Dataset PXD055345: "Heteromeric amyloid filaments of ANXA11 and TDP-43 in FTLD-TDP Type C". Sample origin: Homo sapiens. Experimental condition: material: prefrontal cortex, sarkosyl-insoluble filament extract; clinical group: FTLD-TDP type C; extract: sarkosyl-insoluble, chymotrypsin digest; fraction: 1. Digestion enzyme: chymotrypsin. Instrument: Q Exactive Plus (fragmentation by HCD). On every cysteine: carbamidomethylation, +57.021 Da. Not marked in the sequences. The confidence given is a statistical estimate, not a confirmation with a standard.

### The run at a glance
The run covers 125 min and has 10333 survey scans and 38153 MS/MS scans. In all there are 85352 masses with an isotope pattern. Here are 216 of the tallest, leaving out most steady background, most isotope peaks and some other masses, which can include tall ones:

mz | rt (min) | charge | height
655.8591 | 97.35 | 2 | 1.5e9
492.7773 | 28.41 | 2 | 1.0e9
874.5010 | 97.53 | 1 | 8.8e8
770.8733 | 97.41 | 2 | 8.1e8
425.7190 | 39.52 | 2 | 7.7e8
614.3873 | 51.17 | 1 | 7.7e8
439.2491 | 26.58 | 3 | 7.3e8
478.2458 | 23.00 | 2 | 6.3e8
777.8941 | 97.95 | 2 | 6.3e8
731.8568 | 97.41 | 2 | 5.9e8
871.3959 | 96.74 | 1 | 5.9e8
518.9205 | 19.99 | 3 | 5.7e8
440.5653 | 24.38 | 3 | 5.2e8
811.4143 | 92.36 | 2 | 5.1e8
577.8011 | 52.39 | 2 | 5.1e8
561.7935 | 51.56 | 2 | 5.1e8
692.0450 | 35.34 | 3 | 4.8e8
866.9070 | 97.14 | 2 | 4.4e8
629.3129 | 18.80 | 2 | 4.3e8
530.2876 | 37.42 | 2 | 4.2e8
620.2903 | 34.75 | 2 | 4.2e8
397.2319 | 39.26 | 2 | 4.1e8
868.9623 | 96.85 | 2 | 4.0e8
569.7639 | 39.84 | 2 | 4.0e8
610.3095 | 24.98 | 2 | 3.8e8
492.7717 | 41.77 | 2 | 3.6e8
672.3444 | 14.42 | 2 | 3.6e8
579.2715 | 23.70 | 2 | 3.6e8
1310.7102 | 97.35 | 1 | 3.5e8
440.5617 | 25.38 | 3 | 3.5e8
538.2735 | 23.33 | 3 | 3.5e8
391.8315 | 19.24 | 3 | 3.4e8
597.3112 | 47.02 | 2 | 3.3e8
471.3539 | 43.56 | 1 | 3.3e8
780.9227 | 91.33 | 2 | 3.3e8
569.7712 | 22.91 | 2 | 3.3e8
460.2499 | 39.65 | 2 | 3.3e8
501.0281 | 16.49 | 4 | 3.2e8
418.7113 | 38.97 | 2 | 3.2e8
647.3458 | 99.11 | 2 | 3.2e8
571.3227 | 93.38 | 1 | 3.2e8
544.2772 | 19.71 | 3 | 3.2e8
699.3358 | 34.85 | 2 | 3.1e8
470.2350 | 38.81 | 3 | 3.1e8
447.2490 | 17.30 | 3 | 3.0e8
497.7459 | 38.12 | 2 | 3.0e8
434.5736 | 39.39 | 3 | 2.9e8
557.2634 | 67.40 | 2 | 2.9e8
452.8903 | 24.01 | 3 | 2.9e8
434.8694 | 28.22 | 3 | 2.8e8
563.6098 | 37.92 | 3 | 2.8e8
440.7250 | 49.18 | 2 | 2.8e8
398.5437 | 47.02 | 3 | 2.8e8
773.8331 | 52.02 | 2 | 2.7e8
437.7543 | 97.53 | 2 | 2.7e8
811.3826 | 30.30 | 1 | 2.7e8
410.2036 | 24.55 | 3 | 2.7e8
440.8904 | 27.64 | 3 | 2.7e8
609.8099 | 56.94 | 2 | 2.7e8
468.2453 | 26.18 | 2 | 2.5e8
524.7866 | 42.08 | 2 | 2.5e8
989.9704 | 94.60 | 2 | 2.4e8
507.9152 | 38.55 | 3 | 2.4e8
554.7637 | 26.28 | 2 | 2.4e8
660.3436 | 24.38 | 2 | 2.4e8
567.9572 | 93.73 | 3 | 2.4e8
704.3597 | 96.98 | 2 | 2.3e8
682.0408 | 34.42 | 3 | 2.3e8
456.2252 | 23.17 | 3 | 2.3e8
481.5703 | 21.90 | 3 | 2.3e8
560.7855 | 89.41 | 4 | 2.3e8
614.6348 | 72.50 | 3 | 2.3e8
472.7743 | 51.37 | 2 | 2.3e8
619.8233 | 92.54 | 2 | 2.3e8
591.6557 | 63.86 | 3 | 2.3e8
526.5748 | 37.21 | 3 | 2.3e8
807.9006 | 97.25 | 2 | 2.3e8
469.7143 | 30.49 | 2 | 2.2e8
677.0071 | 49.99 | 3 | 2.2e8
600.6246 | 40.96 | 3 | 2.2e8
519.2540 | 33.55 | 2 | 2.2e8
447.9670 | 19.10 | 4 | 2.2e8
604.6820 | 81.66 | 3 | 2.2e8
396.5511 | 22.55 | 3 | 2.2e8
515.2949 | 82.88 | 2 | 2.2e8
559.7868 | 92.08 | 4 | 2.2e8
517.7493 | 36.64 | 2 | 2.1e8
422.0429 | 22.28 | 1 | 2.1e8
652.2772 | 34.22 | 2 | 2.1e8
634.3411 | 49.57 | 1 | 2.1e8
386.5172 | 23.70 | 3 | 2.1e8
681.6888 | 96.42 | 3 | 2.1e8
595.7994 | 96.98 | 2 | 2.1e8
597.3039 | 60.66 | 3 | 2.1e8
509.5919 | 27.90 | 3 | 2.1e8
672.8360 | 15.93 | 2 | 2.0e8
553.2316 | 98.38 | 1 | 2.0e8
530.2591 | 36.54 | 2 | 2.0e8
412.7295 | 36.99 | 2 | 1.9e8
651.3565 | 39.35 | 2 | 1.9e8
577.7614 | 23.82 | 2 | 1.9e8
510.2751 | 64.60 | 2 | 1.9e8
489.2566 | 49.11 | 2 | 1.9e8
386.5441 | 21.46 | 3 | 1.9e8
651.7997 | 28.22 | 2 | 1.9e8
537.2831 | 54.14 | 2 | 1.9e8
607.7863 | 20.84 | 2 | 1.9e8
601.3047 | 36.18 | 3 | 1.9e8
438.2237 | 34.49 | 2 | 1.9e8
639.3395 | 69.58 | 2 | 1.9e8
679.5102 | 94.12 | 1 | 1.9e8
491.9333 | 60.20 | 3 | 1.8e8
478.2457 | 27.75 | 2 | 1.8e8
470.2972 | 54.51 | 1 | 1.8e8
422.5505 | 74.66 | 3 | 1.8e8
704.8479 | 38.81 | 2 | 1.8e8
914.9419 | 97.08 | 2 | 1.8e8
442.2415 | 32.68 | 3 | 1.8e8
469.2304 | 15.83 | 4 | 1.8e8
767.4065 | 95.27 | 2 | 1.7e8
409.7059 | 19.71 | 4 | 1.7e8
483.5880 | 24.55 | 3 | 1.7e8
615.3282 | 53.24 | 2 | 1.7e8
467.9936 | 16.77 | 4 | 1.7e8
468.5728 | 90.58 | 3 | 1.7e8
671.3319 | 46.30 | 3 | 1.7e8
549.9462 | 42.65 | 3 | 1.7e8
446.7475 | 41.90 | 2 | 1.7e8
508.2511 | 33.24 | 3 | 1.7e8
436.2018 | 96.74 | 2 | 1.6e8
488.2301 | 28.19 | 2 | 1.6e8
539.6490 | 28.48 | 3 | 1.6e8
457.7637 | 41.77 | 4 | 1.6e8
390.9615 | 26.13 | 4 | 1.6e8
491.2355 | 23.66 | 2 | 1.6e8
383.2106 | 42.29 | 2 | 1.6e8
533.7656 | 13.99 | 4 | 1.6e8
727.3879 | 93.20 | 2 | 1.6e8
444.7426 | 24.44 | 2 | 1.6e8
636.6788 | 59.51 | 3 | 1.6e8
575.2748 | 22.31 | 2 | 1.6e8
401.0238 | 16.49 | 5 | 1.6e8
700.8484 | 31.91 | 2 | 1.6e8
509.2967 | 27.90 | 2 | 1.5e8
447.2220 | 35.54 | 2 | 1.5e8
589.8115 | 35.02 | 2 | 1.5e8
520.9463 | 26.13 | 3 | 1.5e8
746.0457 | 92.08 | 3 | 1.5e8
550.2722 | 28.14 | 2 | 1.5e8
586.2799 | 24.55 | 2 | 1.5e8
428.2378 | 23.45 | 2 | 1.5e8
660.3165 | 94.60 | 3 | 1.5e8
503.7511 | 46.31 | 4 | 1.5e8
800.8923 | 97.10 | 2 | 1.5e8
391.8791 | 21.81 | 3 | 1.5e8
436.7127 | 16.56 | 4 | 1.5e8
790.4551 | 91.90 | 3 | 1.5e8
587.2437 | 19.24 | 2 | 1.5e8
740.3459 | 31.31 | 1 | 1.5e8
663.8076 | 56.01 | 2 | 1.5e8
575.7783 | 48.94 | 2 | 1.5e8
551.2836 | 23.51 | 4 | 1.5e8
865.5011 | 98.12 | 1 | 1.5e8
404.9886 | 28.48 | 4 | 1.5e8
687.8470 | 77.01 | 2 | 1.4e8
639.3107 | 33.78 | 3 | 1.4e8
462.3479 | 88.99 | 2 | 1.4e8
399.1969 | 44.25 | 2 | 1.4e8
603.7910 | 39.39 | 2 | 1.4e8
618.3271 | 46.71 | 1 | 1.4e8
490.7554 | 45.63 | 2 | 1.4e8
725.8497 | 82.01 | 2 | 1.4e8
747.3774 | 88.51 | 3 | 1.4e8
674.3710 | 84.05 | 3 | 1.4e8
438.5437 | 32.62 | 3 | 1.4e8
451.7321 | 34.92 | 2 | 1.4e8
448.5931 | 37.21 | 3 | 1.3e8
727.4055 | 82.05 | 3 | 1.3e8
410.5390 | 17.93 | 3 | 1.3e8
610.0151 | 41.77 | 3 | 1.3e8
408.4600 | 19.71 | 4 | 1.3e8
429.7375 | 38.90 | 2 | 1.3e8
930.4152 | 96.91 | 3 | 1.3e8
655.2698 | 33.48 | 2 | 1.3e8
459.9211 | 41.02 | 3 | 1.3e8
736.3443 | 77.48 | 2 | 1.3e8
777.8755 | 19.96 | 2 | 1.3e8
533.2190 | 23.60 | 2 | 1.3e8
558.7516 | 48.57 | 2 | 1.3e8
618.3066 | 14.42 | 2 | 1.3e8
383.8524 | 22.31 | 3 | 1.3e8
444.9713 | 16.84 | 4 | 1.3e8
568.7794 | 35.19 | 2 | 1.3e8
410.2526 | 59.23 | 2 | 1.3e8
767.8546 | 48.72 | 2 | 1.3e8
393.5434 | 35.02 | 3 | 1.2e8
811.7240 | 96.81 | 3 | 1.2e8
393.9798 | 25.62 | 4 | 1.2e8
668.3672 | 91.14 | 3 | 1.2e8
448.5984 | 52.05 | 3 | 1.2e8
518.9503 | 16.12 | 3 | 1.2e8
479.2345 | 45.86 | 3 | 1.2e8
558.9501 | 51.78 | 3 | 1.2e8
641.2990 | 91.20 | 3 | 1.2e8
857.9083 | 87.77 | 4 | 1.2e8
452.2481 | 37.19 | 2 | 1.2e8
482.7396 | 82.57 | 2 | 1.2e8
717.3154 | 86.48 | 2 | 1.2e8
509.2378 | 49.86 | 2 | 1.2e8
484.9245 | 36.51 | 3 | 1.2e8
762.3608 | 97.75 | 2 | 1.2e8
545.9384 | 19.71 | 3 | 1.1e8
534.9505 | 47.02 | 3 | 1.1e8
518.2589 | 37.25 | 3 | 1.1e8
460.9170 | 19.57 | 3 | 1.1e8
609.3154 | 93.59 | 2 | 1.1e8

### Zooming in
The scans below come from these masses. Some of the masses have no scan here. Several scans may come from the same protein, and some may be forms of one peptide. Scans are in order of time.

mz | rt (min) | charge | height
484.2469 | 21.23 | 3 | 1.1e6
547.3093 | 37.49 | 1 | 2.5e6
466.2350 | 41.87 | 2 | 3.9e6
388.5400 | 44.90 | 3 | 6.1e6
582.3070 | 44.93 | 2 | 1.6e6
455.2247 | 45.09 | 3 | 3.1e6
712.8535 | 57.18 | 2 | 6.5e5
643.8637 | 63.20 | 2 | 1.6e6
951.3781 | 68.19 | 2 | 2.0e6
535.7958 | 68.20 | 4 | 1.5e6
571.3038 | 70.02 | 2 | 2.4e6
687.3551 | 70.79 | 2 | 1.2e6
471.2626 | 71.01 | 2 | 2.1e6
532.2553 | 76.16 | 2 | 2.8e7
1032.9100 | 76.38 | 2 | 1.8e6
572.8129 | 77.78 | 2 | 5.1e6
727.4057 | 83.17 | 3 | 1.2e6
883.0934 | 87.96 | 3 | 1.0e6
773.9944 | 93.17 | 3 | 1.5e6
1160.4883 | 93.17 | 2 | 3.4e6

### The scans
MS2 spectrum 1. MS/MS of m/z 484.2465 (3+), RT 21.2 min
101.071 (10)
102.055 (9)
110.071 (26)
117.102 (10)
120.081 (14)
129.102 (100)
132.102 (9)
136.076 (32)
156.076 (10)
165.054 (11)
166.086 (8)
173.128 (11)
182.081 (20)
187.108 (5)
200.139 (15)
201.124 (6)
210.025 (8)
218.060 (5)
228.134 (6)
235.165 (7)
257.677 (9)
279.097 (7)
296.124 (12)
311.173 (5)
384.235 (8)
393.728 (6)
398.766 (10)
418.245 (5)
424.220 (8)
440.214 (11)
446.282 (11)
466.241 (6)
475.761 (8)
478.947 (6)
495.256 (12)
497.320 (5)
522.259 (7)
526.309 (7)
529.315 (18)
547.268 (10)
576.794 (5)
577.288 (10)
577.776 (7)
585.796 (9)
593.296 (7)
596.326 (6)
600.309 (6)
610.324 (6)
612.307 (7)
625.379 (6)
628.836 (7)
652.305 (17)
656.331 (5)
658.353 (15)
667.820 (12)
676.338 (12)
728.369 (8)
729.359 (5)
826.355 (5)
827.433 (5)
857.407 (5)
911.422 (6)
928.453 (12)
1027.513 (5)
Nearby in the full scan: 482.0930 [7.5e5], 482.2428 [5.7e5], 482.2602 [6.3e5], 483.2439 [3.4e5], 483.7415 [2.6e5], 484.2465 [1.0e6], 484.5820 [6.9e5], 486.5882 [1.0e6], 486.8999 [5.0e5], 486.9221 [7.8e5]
Peak assignments: 136.076 [imm. Y] | 182.081 [y1] | 200.139 [a2] | 667.820 [y11-17^2] | 296.124 [y2] | 676.338 [y11^2] | 495.256 [y4] | 101.071 [imm. Q] | 102.055 [imm. E] | 384.235 [b3] | 424.220 [y3] | 279.097 [y2-17] | 526.309 [int. QRLQ] | 612.307 [y10^2] | 625.379 [b5] | 228.134 [b2] | 827.433 [b7] | 1027.513 [b9] | 497.320 [b4] | 826.355 [y7]
Assignment: VQRLQSDEAKNY
Confidence in the match: 99%
Source protein: Mitogen-activated protein kinase 12 (MAPK12, P53778)

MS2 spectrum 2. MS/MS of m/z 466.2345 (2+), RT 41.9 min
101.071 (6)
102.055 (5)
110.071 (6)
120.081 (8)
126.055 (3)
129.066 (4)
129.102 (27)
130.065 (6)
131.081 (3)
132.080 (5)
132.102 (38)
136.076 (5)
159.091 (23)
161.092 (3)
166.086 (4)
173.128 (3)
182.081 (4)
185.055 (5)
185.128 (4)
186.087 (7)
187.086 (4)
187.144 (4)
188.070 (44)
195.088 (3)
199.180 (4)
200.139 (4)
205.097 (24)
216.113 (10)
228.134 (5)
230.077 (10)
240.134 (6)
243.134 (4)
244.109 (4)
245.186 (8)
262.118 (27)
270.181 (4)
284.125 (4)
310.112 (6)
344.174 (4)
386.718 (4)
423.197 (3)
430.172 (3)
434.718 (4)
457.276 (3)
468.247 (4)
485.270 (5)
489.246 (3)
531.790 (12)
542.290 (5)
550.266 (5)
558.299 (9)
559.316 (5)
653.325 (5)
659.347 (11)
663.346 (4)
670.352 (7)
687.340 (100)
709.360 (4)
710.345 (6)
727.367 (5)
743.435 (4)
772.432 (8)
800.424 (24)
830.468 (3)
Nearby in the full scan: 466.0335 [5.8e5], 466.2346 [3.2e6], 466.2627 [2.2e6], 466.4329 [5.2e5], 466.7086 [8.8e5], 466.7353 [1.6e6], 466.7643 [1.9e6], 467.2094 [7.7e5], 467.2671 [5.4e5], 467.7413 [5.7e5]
Peak assignments: 262.118 [y2] | 205.097 [y1] | 159.091 [imm. W] | 670.352 [b6] | 240.134 [b2-18] | 101.071 [imm. Q] | 710.345 [b7-17] | 102.055 [imm. E] | 542.290 [b5] | 727.367 [b7] | 485.270 [b4] | 653.325 [b6-17] | 244.109 [y2-18] | 187.086 [y1-18] | 468.247 [b4-17] | 709.360 [b7-18] | 430.172 [y4-17] | 457.276 [a4]
Assignment: KENLGQGW
Confidence in the match: 99%
Source protein: Epoxide hydrolase 1 (EPHX1, P07099)

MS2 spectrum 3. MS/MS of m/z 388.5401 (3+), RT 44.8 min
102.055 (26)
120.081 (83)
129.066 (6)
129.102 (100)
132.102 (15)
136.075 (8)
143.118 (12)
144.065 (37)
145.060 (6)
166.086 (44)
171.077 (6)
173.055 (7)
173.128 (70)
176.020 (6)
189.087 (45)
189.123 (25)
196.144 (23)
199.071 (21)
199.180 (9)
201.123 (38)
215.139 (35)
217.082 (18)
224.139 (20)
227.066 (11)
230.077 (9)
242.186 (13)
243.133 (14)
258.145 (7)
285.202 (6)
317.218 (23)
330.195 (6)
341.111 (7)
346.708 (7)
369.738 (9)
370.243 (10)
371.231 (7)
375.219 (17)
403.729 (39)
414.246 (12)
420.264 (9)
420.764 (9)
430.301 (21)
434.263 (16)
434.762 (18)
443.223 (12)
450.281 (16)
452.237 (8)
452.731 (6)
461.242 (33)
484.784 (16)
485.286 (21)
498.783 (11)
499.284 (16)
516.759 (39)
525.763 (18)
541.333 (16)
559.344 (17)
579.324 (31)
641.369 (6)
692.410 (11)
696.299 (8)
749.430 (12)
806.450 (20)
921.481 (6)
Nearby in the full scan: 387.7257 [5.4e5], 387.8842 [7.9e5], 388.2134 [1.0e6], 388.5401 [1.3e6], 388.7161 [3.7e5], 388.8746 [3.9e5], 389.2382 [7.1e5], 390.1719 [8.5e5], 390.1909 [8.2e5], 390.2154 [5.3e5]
Peak assignments: 120.081 [imm. F] | 166.086 [y1] | 516.759 [y9-18^2] | 403.729 [y7^2] | 215.139 [a2] | 461.242 [y8^2] | 579.324 [y4] | 102.055 [imm. E] | 806.450 [y7] | 525.763 [y9^2] | 375.219 [y6^2] | 450.281 [y3] | 243.133 [b2] | 749.430 [y6] | 414.246 [int. ERK] | 692.410 [y5] | 230.077 [int. DGG] | 452.237 [y8-18^2] | 346.708 [y5^2] | 452.731 [y8-17^2] | 921.481 [y8]
Assignment: LEDGGLERKF
Confidence in the match: 99%
Source protein: Epoxide hydrolase 1 (EPHX1, P07099)

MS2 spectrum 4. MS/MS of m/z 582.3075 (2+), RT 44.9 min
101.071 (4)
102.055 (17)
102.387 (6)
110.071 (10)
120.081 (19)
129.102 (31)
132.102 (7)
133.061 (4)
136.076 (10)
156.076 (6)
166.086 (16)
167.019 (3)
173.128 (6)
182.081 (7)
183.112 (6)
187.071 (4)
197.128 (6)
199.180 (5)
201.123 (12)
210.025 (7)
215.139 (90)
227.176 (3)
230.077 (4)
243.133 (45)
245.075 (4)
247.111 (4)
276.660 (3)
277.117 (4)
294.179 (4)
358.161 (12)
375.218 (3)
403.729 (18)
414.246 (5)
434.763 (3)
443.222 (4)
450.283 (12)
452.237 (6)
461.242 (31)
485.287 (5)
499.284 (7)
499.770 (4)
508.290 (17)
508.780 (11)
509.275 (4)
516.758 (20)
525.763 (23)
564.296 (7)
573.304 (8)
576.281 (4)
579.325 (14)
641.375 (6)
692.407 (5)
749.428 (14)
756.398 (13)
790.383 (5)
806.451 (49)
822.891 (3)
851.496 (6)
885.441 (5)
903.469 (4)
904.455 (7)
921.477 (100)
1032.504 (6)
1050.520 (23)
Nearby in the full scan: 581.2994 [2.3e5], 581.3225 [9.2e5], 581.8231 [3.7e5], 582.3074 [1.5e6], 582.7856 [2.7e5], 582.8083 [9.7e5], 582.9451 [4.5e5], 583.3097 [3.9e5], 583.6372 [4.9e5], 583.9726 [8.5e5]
Same neutral mass as scan 3, in a different charge state and at about the same time. Shared peaks include that scan's y5, y6, y6^2, y7, y7^2, y8, y8^2 and y9^2.
Peak assignments: 921.477 [y8] | 215.139 [a2] | 806.451 [y7] | 243.133 [b2] | 461.242 [y8^2] | 525.763 [y9^2] | 1050.520 [y9] | 516.758 [y9-18^2] | 120.081 [imm. F] | 403.729 [y7^2] | 102.055 [imm. E] | 166.086 [y1] | 579.325 [y4] | 749.428 [y6] | 450.283 [y3] | 358.161 [b3] | 573.304 [precursor-18^2] | 904.455 [y8-17] | 1032.504 [y9-18] | 452.237 [y8-18^2] | 692.407 [y5] | 414.246 [int. ERK] | 294.179 [y2] | 499.770 [b9^2] | 245.075 [int. ED] | 230.077 [int. DGG] | 903.469 [y8-18] | 375.218 [y6^2]
Assignment: LEDGGLERKF
Confidence in the match: 99%
Source protein: Epoxide hydrolase 1 (EPHX1, P07099)

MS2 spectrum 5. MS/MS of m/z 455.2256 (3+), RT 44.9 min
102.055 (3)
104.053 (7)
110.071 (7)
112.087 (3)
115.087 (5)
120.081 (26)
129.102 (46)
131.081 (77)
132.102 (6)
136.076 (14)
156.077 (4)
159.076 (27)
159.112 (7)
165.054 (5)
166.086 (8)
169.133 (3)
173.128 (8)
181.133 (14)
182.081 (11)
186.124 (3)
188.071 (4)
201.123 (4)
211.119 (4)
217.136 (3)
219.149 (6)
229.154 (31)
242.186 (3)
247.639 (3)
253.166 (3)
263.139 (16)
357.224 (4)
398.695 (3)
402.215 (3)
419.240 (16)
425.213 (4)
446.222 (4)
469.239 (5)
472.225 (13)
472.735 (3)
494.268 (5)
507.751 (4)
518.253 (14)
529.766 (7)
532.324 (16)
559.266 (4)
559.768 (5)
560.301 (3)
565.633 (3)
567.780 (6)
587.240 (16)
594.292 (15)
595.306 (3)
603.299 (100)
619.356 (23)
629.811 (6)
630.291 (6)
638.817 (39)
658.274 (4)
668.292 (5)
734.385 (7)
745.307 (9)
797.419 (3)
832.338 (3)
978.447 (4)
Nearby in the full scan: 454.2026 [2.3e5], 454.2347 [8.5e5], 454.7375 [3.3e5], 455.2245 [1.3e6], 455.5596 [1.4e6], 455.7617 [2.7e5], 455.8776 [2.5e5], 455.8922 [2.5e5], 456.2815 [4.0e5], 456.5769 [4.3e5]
Peak assignments: 603.299 [y10^2] | 131.081 [a2] | 638.817 [y11^2] | 159.076 [b2] | 120.081 [imm. F] | 619.356 [y5] | 263.139 [y2] | 532.324 [y4] | 419.240 [y3] | 594.292 [y10-18^2] | 745.307 [b7] | 166.086 [y1] | 173.128 [int. SI-28] | 734.385 [y6] | 629.811 [y11-18^2] | 567.780 [y9^2] | 357.224 [int. SIR] | 978.447 [y8] | 201.123 [int. SI] | 559.266 [y9-17^2] | 425.213 [y7^2] | 112.087 [imm. R-17] | 832.338 [b8] | 102.055 [imm. E] | 402.215 [y3-17]
Assignment: SAAREDDSIRPF
Confidence in the match: 99%
Source protein: Epoxide hydrolase 1 (EPHX1, P07099)

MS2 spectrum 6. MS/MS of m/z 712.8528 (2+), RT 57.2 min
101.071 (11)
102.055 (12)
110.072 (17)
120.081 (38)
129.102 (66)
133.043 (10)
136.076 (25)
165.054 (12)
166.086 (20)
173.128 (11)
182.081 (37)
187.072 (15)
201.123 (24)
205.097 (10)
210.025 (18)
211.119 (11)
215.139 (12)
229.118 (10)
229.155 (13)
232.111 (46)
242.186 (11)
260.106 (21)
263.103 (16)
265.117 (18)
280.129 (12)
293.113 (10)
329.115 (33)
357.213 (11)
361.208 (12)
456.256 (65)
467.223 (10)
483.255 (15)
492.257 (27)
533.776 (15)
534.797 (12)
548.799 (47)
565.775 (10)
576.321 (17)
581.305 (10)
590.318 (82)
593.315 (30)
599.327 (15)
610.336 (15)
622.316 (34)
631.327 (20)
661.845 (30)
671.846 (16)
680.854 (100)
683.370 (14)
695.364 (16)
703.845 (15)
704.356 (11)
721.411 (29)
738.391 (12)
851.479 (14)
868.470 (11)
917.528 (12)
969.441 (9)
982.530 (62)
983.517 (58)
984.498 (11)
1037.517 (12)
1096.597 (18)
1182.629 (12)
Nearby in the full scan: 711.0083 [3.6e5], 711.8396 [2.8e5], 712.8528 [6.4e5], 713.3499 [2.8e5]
Peak assignments: 680.854 [precursor-64^2] | 456.256 [b4] | 983.517 [b8] | 548.799 [b9^2] | 120.081 [imm. F] | 182.081 [y1] | 622.316 [b10^2] | 329.115 [y2] | 593.315 [b5] | 721.411 [b6] | 492.257 [b8^2] | 136.076 [imm. Y] | 1096.597 [b9] | 265.117 [y2-64] | 110.072 [imm. H] | 703.845 [precursor-18^2] | 483.255 [b8-18^2] | 361.208 [b6^2] | 868.470 [b7] | 211.119 [b2-17] | 969.441 [y7]
Assignment: ARLDHKFDLM(+15.99)Y
Confidence in the match: 99%
Source protein: Tubulin alpha-1A chain (TUBA1A, Q71U36) (or a close relative)

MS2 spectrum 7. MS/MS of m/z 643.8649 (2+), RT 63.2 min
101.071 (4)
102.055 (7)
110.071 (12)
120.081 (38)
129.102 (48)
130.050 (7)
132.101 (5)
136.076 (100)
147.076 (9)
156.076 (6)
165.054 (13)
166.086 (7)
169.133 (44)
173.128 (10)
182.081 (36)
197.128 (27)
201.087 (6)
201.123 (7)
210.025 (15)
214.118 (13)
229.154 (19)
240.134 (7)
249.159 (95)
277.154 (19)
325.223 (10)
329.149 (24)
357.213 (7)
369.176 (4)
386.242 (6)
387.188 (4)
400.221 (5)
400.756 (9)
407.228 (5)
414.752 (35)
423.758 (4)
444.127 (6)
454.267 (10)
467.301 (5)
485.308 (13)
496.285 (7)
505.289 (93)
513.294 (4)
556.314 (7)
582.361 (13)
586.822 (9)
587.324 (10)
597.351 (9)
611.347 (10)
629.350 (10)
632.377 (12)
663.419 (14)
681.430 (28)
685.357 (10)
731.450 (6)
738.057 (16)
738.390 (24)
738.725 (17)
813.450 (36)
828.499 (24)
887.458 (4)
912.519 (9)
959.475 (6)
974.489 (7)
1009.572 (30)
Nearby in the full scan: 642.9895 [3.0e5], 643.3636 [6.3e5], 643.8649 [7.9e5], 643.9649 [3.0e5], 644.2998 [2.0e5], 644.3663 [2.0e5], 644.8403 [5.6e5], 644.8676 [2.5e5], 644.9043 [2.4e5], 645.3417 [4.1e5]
Peak assignments: 136.076 [imm. Y] | 249.159 [a2] | 505.289 [y8^2] | 169.133 [int. PV-28] | 120.081 [imm. F] | 182.081 [y1] | 813.450 [y6] | 1009.572 [y8] | 681.430 [int. PVKEKV] | 197.128 [int. PV] | 329.149 [y2] | 277.154 [b2] | 485.308 [int. VKEK] | 582.361 [int. PVKEK] | 454.267 [int. PVKE] | 685.357 [y5] | 587.324 [y9^2 M+1] | 325.223 [int. PVK] | 912.519 [y7] | 586.822 [y9^2] | 102.055 [imm. E] | 496.285 [y8-18^2] | 556.314 [y4] | 357.213 [int. VKE] | 386.242 [int. KEK] | 407.228 [y6^2]
Assignment: LYPVKEKVFY picked at isotope +1
Confidence in the match: 99%
Source protein: Epoxide hydrolase 1 (EPHX1, P07099)

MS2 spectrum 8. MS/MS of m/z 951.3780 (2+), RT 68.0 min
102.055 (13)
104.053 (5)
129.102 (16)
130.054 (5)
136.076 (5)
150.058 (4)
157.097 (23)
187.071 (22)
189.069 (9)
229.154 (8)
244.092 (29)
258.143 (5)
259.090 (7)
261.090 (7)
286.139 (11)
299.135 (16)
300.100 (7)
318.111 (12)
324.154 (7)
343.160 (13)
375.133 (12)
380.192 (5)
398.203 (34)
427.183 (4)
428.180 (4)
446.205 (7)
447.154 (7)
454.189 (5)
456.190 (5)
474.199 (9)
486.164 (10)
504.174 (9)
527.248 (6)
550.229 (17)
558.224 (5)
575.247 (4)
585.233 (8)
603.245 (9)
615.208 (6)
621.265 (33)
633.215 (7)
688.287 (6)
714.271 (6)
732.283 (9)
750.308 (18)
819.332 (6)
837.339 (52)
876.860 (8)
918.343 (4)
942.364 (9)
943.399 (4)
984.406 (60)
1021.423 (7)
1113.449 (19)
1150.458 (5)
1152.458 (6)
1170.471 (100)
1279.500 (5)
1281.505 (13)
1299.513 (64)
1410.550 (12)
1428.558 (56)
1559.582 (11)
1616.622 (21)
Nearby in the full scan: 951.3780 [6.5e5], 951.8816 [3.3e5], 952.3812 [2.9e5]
Peak assignments: 1170.471 [y10] | 1299.513 [y11] | 984.406 [y8] | 1428.558 [y12] | 837.339 [y7] | 621.265 [y5] | 244.092 [int. GEG] | 157.097 [b2] | 187.071 [int. GE] | 1616.622 [y14] | 1113.449 [y9] | 750.308 [y6] | 550.229 [y4] | 129.102 [a2] | 343.160 [b4] | 102.055 [imm. E] | 1410.550 [y12-18] | 318.111 [int. EGM] | 375.133 [int. GEGM] | 1559.582 [y13] | 286.139 [b3] | 732.283 [b7] | 474.199 [b5] | 942.364 [precursor-18^2] | 603.245 [b6] | 189.069 [int. GM] | 876.860 [b16^2] | 585.233 [b6-18] | 300.100 [int. EGM-18] | 261.090 [int. ME] | 446.205 [a5] | 447.154 [int. EGME] | 259.090 [int. EE] | 714.271 [b7-18] | 1152.458 [b11] | 819.332 [b15^2] | 456.190 [b5-18] | 104.053 [imm. M] | 258.143 [a3] | 575.247 [a6] | 918.343 [b9] | 150.058 [y1]
Assignment: VGEGMEEGEFSEAREDM
Confidence in the match: 99%
Source protein: Tubulin alpha-1A chain (TUBA1A, Q71U36) (or a close relative)

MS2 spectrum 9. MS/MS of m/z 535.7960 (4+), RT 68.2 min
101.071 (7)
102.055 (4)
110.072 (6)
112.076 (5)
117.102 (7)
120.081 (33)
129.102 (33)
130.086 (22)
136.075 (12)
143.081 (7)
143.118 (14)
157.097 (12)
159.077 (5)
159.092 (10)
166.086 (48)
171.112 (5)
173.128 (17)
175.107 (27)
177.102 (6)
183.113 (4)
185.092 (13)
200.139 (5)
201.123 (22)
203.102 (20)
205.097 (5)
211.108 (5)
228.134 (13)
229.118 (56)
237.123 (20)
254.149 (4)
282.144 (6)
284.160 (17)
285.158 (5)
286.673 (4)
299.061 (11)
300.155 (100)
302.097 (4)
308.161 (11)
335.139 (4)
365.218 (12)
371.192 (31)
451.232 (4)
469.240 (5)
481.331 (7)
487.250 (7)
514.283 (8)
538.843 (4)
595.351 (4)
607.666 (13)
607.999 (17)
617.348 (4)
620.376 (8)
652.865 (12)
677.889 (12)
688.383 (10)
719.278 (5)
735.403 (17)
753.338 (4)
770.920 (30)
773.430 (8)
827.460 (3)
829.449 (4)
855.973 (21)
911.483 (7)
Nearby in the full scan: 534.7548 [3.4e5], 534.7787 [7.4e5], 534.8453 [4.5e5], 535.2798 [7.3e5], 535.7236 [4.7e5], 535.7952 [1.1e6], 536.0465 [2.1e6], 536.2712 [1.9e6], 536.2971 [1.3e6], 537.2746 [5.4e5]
Peak assignments: 300.155 [int. IAD] | 166.086 [y1] | 120.081 [imm. F] | 770.920 [y13^2] | 175.107 [a2] | 855.973 [y15^2] | 237.123 [y2] | 203.102 [b2] | 735.403 [y12^2] | 284.160 [b3-18] | 185.092 [b2-18] | 677.889 [y11^2] | 136.075 [imm. Y] | 365.218 [y3] | 514.283 [y13^3] | 620.376 [y10^2] | 487.250 [b5] | 101.071 [imm. Q] | 481.331 [y8^2] | 911.483 [y16-17^2] | 469.240 [b5-18] | 302.097 [int. ADD] | 538.843 [y9^2] | 183.113 [y3^2] | 827.460 [y14^2]
Assignment: TTVQGIADDYDKKKLVKAF
Confidence in the match: 99%
Source protein: Eukaryotic translation initiation factor 1b (EIF1B, O60739) (or a close relative)

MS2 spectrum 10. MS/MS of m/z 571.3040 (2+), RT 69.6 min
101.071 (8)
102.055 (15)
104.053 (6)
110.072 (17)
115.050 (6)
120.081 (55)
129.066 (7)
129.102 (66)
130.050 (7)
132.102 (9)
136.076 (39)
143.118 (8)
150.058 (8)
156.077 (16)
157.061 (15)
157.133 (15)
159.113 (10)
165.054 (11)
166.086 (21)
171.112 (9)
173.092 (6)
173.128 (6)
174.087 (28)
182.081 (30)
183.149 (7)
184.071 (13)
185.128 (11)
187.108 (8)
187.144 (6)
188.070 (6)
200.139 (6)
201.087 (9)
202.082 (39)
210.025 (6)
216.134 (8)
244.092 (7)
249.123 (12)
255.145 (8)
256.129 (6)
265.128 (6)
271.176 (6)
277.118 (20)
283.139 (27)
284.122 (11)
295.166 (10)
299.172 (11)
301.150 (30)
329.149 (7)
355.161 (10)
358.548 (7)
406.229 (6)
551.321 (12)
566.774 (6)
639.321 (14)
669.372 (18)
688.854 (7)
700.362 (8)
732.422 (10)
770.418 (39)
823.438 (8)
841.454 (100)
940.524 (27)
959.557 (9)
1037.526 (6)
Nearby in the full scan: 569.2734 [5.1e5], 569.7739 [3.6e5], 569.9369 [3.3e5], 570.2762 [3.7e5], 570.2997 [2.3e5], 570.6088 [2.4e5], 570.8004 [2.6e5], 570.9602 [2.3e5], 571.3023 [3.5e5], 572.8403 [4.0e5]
Peak assignments: 841.454 [y7] | 120.081 [imm. F] | 202.082 [b2] | 770.418 [y6] | 136.076 [imm. Y] | 182.081 [y1] | 301.150 [b3] | 174.087 [a2] | 283.139 [b3-18] | 940.524 [y8] | 669.372 [y5] | 184.071 [b2-18] | 284.122 [b3-17] | 355.161 [b4-17] | 159.113 [int. SV-28] | 171.112 [int. VA] | 823.438 [y7-18] | 187.108 [int. SV] | 143.118 [int. VA-28] | 329.149 [y2] | 173.092 [int. AT]
Assignment: NSVATARIFY
Confidence in the match: 99%
Source protein: Epoxide hydrolase 1 (EPHX1, P07099)

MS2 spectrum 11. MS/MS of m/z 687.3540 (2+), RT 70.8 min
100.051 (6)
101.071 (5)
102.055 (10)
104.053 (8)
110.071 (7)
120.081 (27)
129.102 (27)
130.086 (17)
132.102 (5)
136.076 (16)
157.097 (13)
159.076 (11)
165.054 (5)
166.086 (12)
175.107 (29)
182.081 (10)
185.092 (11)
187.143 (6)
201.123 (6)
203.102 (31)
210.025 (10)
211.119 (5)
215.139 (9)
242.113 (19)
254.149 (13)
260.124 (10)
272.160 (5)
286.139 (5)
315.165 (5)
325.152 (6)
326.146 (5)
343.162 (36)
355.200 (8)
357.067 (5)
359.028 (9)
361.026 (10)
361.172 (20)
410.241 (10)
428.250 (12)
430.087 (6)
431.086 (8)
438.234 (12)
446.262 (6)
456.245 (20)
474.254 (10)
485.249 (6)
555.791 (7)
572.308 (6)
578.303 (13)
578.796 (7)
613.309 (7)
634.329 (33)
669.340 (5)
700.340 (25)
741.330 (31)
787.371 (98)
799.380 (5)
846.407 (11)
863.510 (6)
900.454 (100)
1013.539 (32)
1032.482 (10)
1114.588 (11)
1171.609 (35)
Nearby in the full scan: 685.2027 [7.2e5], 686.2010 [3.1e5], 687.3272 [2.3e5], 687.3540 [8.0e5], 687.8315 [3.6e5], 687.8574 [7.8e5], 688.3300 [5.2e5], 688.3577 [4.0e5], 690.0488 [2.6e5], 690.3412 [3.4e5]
Peak assignments: 900.454 [y7] | 787.371 [y6] | 343.162 [b4-18] | 1171.609 [y10] | 1013.539 [y8] | 203.102 [b2] | 175.107 [a2] | 120.081 [imm. F] | 700.340 [y5] | 456.245 [b5-18] | 361.172 [b4] | 242.113 [b3-18] | 136.076 [imm. Y] | 254.149 [int. GTI-18] | 159.076 [int. TG] | 1114.588 [y9] | 185.092 [b2-18] | 182.081 [y1] | 474.254 [b5] | 260.124 [b3] | 215.139 [int. TI] | 613.309 [y4] | 187.143 [int. TI-28] | 485.249 [y3] | 201.123 [int. IS] | 446.262 [a5] | 101.071 [imm. Q] | 272.160 [int. GTI]
Assignment: TTGTIISSQRFY
Confidence in the match: 99%
Source protein: Epoxide hydrolase 1 (EPHX1, P07099)

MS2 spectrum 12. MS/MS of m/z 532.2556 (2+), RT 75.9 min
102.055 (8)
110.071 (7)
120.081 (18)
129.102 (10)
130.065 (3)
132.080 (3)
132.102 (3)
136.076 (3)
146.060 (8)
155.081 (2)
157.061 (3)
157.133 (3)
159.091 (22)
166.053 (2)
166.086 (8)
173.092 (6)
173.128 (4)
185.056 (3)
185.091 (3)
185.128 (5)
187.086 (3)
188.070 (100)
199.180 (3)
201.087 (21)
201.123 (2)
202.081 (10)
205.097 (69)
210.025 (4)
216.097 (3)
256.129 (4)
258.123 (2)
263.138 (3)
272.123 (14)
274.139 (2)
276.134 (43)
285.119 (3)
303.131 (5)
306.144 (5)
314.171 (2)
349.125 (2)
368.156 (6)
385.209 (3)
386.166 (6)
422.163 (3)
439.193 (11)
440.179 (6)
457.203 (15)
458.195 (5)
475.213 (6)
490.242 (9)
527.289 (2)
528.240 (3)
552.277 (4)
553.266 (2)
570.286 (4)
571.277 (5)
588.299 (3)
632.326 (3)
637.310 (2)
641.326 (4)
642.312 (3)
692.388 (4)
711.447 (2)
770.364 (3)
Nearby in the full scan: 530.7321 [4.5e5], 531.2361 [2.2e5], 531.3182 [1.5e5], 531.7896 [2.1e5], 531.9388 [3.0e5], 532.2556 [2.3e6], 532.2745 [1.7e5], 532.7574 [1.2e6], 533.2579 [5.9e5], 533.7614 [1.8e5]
Peak assignments: 205.097 [y1] | 276.134 [y2] | 159.091 [imm. W] | 457.203 [b5-18] | 272.123 [int. AEA] | 202.081 [b2] | 102.055 [imm. E] | 475.213 [b5] | 386.166 [b4-18] | 571.277 [b6-17] | 303.131 [b3] | 570.286 [b6-18] | 256.129 [int. TTA-18] | 641.326 [b7-18] | 285.119 [b3-18] | 385.209 [int. AIAE] | 642.312 [b7-17] | 588.299 [b6] | 187.086 [y1-18] | 770.364 [b8-18] | 185.056 [b2-17] | 314.171 [int. IAE] | 274.139 [int. TTA] | 258.123 [y2-18]
Assignment: SNTTAIAEAW
Confidence in the match: 99%
Source protein: Tubulin alpha-1A chain (TUBA1A, Q71U36) (or a close relative)

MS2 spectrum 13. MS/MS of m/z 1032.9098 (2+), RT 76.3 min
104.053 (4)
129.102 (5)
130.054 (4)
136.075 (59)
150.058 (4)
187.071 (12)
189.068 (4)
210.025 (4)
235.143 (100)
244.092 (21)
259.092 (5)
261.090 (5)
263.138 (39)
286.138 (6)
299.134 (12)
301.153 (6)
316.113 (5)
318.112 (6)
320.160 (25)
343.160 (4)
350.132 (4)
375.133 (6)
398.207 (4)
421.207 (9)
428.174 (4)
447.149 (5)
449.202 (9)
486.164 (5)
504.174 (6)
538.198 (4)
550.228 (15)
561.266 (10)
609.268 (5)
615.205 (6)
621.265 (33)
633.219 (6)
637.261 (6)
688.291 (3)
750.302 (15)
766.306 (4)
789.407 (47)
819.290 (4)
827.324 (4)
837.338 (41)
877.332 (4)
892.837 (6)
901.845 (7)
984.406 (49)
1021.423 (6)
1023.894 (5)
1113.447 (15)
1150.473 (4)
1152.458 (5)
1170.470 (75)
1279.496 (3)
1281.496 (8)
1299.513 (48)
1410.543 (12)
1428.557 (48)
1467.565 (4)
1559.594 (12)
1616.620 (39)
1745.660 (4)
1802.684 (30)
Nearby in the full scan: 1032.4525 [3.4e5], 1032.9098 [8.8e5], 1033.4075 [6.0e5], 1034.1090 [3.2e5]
Compared with scan 8, this peptide measures about 163.06 Da heavier. Shared peaks include that scan's y7, y8, y9, y10, y11, y12, y13 and y14. Shifted by that mass: that scan's b2 to 320.160 (b3 here), b3 to 449.202 (b4 here), b5 to 637.261 (b6 here), b6 to 766.306 (b7 here).
Peak assignments: 235.143 [a2] | 1170.470 [y10] | 136.075 [imm. Y] | 984.406 [y8] | 1299.513 [y11] | 1428.557 [y12] | 837.338 [y7] | 263.138 [b2] | 1616.620 [y14] | 621.265 [y5] | 1802.684 [y16] | 320.160 [b3] | 244.092 [int. GEG] | 1113.447 [y9] | 750.302 [y6] | 550.228 [y4] | 187.071 [int. GE] | 1559.594 [y13] | 1410.543 [y12-18] | 421.207 [a4] | 449.202 [b4] | 1281.496 [y11-18] | 901.845 [y16^2] | 892.837 [y16-18^2] | 286.138 [int. VGE] | 318.112 [int. EGM] | 637.261 [b6] | 375.133 [int. GEGM] | 261.090 [int. ME] | 316.113 [int. EEG] | 609.268 [a6] | 259.092 [int. EE] | 1152.458 [y10-18] | 766.306 [b7] | 1745.660 [y15] | 104.053 [imm. M] | 189.068 [int. GM] | 150.058 [y1] | 343.160 [int. VGEG] | 877.332 [b8-18]
Assignment: YVGEGMEEGEFSEAREDM
Confidence in the match: 99%
Source protein: Tubulin alpha-1A chain (TUBA1A, Q71U36) (or a close relative)

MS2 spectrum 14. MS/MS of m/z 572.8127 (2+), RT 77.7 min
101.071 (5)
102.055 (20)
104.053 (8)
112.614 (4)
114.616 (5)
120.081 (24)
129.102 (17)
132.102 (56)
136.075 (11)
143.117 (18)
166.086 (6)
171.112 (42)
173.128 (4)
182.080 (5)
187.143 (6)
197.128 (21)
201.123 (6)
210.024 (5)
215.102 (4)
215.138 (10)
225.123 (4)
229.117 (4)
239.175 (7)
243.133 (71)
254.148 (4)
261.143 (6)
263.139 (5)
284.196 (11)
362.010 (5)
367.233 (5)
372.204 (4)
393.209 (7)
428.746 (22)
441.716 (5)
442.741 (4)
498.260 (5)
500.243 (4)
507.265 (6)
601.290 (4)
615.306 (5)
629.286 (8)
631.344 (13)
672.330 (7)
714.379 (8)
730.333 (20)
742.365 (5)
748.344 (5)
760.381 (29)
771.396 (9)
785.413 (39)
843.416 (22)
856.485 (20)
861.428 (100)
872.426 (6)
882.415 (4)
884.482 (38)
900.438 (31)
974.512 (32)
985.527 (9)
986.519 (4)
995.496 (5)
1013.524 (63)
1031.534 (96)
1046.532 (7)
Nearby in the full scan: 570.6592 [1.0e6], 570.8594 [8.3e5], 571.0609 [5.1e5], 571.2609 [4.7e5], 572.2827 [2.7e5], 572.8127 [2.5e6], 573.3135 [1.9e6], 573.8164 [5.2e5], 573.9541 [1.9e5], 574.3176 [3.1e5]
Peak assignments: 861.428 [y7] | 1031.534 [y9] | 243.133 [y2-18] | 1013.524 [b9] | 132.102 [y1] | 171.112 [b2] | 785.413 [b7] | 884.482 [b8] | 974.512 [y8] | 760.381 [y6] | 843.416 [y7-18] | 197.128 [int. LT-18] | 856.485 [a8] | 102.055 [imm. E] | 143.117 [a2] | 631.344 [y5] | 284.196 [b3] | 215.138 [int. LT] | 985.527 [a9] | 393.209 [b7^2] | 507.265 [b9^2] | 261.143 [y2] | 201.123 [int. VE-28] | 187.143 [int. LT-28] | 498.260 [b9-18^2] | 742.365 [y6-18] | 367.233 [b4-18] | 500.243 [int. ERDV] | 229.117 [int. VE] | 215.102 [int. DV] | 442.741 [b8^2]
Assignment: LGLTERDVEL
Confidence in the match: 99%
Source protein: Epoxide hydrolase 1 (EPHX1, P07099)

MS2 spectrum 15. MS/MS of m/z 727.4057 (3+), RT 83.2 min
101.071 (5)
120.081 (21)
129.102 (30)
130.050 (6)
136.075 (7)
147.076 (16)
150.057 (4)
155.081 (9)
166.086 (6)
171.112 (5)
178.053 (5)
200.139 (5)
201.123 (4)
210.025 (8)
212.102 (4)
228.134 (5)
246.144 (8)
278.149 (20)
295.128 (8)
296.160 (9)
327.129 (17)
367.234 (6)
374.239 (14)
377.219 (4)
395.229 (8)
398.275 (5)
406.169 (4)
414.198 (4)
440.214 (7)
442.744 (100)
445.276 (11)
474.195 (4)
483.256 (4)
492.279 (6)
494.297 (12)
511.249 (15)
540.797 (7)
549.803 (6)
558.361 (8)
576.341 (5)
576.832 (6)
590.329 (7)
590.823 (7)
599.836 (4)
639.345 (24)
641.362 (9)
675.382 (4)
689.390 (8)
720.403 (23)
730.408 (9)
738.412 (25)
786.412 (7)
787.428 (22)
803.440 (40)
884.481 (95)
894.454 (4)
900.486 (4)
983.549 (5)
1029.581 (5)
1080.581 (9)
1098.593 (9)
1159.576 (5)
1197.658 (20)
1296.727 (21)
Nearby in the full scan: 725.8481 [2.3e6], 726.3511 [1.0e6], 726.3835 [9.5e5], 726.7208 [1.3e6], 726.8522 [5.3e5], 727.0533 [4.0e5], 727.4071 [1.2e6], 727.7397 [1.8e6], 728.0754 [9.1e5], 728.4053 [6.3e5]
Peak assignments: 442.744 [y9^2] | 884.481 [y9] | 803.440 [b7] | 787.428 [y8] | 1296.727 [b12] | 278.149 [int. PPT-18] | 1197.658 [b11] | 327.129 [int. PGGD] | 147.076 [y1] | 511.249 [int. PGGDLA] | 374.239 [y3] | 494.297 [int. PPTVV] | 445.276 [y4] | 1080.581 [b10-18] | 1098.593 [b10] | 730.408 [y7] | 155.081 [int. PG] | 296.160 [int. PPT] | 558.361 [y5] | 246.144 [y2] | 395.229 [int. PPTV] | 689.390 [y14^2] | 786.412 [b7-17] | 590.329 [b11-18^2] | 590.823 [b11-17^2] | 440.214 [int. PGGDL] | 540.797 [b10-18^2] | 136.075 [imm. Y] | 130.050 [y1-17] | 492.279 [y10^2] | 549.803 [b10^2] | 983.549 [y10] | 101.071 [imm. Q] | 171.112 [int. GI] | 398.275 [b4] | 228.134 [y2-18] | 200.139 [int. AK] | 201.123 [int. TV] | 675.382 [b6] | 900.486 [b8] | 406.169 [int. NYQ] | 212.102 [int. PGG]
Assignment: KVGINYQPPTVVPGGDLAKVQ
Confidence in the match: 99%
Source protein: Tubulin alpha-1A chain (TUBA1A, Q71U36) (or a close relative)

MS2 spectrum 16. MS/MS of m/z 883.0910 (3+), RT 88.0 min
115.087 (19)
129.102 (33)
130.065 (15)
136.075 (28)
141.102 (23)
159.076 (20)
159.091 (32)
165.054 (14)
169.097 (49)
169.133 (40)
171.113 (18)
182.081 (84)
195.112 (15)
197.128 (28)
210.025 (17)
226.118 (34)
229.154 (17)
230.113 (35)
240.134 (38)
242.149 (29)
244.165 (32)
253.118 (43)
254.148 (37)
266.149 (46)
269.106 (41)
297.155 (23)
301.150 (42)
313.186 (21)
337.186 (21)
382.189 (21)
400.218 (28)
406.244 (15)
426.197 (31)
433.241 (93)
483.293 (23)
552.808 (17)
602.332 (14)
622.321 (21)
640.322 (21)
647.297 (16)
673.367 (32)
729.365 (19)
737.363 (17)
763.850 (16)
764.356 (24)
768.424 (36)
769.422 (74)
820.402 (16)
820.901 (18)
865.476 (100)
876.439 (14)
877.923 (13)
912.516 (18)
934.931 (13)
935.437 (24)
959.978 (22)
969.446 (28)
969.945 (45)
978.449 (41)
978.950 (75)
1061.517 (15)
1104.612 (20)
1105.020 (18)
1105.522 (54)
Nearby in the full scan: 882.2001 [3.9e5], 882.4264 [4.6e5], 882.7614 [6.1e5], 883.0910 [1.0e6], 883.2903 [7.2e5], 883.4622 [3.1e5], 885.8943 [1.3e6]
Peak assignments: 182.081 [y1] | 978.950 [b18^2 M+1] | 1105.522 [b21^2 M+1] | 969.945 [b18-17^2] | 253.118 [y2] | 978.449 [b18^2] | 269.106 [b2] | 254.148 [int. PVG] | 242.149 [int. GLA] | 969.446 [b18-18^2] | 136.075 [imm. Y] | 935.437 [b17^2 M+1] | 764.356 [b14^2 M+1] | 382.189 [b3] | 313.186 [int. GLAA] | 1105.020 [b21^2] | 820.901 [b15^2 M+1] | 820.402 [b15^2] | 763.850 [b14^2] | 934.931 [b17^2]
Assignment: MHIQCTKPDTVGSALNDSPVGLAAY picked at isotope +2
Confidence in the match: 55%
Alternative assignments: MHIQCTKPDTVGSALN(+0.98)DSPVGLAAY picked at isotope +1, probability 30%
The 1 Da shift has two readings: isotope or deamidation.
Source protein: Epoxide hydrolase 1 (EPHX1, P07099)

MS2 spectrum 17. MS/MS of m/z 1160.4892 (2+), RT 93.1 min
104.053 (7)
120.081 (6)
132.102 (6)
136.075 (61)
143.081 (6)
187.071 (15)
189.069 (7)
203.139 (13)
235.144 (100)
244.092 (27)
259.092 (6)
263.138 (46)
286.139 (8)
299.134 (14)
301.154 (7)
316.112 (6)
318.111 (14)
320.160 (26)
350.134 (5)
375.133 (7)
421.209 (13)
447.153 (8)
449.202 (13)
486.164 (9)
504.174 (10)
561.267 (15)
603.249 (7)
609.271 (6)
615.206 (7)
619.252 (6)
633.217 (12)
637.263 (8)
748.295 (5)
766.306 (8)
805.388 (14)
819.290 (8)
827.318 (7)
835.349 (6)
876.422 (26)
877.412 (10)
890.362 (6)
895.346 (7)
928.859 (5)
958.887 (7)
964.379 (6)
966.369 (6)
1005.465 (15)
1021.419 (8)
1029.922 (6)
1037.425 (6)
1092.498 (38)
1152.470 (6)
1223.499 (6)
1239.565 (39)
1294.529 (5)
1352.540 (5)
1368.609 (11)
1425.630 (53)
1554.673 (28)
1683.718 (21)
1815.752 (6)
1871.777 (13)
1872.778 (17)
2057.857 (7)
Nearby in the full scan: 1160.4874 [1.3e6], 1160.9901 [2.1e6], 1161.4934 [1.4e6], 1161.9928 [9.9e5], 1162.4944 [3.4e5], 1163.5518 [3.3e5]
Against scan 13, the neutral mass is about 255.16 Da heavier. The peaks in common include scan 13's b2, b3, b4, b6 and b7. Moved by the same mass: scan 13's y4 to 805.388 (y7 here), y5 to 876.422 (y8 here), y6 to 1005.465 (y9 here), y7 to 1092.498 (y10 here), y8 to 1239.565 (y11 here).
Peak assignments: 235.144 [a2] | 136.075 [imm. Y] | 1425.630 [y13] | 263.138 [b2] | 1239.565 [y11] | 1092.498 [y10] | 1554.673 [y14] | 244.092 [int. GEG] | 876.422 [y8] | 320.160 [b3] | 1683.718 [y15] | 1872.778 [y17 M+1] | 187.071 [int. GE] | 1005.465 [y9] | 805.388 [y7] | 318.111 [int. EGM] | 421.209 [a4] | 1871.777 [y17] | 449.202 [b4] | 203.139 [y2] | 1368.609 [y12] | 766.306 [b7] | 447.153 [int. EGME] | 286.139 [int. VGE] | 637.263 [b6] | 375.133 [int. GEGM] | 895.346 [b8] | 104.053 [imm. M] | 189.069 [int. GM] | 316.112 [int. EEG] | 143.081 [int. AA] | 120.081 [imm. F] | 132.102 [y1] | 259.092 [int. EE] | 619.252 [b6-18] | 609.271 [a6] | 748.295 [b7-18]
Assignment: YVGEGMEEGEFSEAREDMAAL
Confidence in the match: 99%
Source protein: Tubulin alpha-1A chain (TUBA1A, Q71U36) (or a close relative)

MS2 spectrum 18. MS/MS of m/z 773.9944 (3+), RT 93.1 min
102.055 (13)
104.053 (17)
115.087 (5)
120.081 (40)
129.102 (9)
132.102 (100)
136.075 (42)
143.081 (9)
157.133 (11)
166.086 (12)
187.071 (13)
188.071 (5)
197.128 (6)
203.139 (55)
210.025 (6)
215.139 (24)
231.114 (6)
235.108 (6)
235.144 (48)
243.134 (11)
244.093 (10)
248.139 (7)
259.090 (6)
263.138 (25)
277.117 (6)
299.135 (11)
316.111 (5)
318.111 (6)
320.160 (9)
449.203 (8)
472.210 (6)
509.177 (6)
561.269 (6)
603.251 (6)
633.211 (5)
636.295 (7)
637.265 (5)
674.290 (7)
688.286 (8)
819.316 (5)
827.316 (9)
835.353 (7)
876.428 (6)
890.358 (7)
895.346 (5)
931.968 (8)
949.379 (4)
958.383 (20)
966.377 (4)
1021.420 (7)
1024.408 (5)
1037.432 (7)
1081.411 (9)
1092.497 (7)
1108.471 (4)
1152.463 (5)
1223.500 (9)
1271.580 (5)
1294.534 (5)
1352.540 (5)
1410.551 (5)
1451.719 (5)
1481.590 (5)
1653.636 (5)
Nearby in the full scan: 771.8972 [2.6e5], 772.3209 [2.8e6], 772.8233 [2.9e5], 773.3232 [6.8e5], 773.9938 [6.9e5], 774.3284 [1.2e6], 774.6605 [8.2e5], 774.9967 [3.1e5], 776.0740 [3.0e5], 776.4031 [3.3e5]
The same neutral mass as scan 17, in a different charge state and at about the same time. The peaks in common include scan 17's b3, b4, b6, b8, y1, y2, y8 and y10.
Peak assignments: 132.102 [y1] | 203.139 [y2] | 235.144 [a2] | 136.075 [imm. Y] | 120.081 [imm. F] | 263.138 [b2] | 958.383 [b17^2] | 104.053 [imm. M] | 102.055 [imm. E] | 187.071 [int. GE] | 244.093 [int. GEG] | 1081.411 [b10] | 320.160 [b3] | 143.081 [int. AA] | 449.203 [b4] | 1092.497 [y10] | 277.117 [int. EF] | 259.090 [int. EE] | 318.111 [int. EGM] | 235.108 [int. FS] | 876.428 [y8] | 115.087 [int. AA-28] | 316.111 [int. EEG] | 637.265 [b6] | 895.346 [b8] | 949.379 [b17-18^2]
Assignment: YVGEGMEEGEFSEAREDMAAL
Confidence in the match: 99%
Source protein: Tubulin alpha-1A chain (TUBA1A, Q71U36) (or a close relative)

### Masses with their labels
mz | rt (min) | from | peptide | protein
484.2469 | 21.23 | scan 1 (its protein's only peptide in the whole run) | VQRLQSDEAKNY | MAPK12 (rests on one peptide)
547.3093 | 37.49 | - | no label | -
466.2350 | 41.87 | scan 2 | KENLGQGW | EPHX1
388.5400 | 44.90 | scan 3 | LEDGGLERKF | EPHX1
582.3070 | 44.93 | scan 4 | LEDGGLERKF | EPHX1
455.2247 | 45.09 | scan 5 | SAAREDDSIRPF | EPHX1
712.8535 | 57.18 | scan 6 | ARLDHKFDLM(+15.99)Y | TUBA1A (or a close relative)
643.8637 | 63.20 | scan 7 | LYPVKEKVFY picked at isotope +1 | EPHX1
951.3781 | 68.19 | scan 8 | VGEGMEEGEFSEAREDM | TUBA1A (or a close relative)
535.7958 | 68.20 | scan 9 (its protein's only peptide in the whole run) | TTVQGIADDYDKKKLVKAF | EIF1B (or a close relative) (rests on one peptide)
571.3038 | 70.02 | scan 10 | NSVATARIFY | EPHX1
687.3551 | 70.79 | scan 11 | TTGTIISSQRFY | EPHX1
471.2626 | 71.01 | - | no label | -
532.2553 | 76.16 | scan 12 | SNTTAIAEAW | TUBA1A (or a close relative)
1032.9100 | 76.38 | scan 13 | YVGEGMEEGEFSEAREDM | TUBA1A (or a close relative)
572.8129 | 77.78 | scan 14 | LGLTERDVEL | EPHX1
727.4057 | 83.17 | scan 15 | KVGINYQPPTVVPGGDLAKVQ | TUBA1A (or a close relative)
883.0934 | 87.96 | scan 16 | MHIQCTKPDTVGSALNDSPVGLAAY picked at isotope +2 (uncertain) | EPHX1
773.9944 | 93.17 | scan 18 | YVGEGMEEGEFSEAREDMAAL | TUBA1A (or a close relative)
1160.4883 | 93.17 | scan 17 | YVGEGMEEGEFSEAREDMAAL | TUBA1A (or a close relative)

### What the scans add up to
- Scans 2, 3, 4, 5, 7, 10, 11, 14 and 16: 8 peptides of Epoxide hydrolase 1 (EPHX1, P07099). These scans cover residues 40-51, 200-209, 272-291, 300-324, 340-349 and 363-382 of its 455 residues.
- Scans 6, 8, 12, 13, 15, 17 and 18: 6 peptides of Tubulin alpha-1A chain (TUBA1A, Q71U36). These scans cover residues 352-372, 379-399 and 408-428 of its 451 residues. Each could also come from a close relative.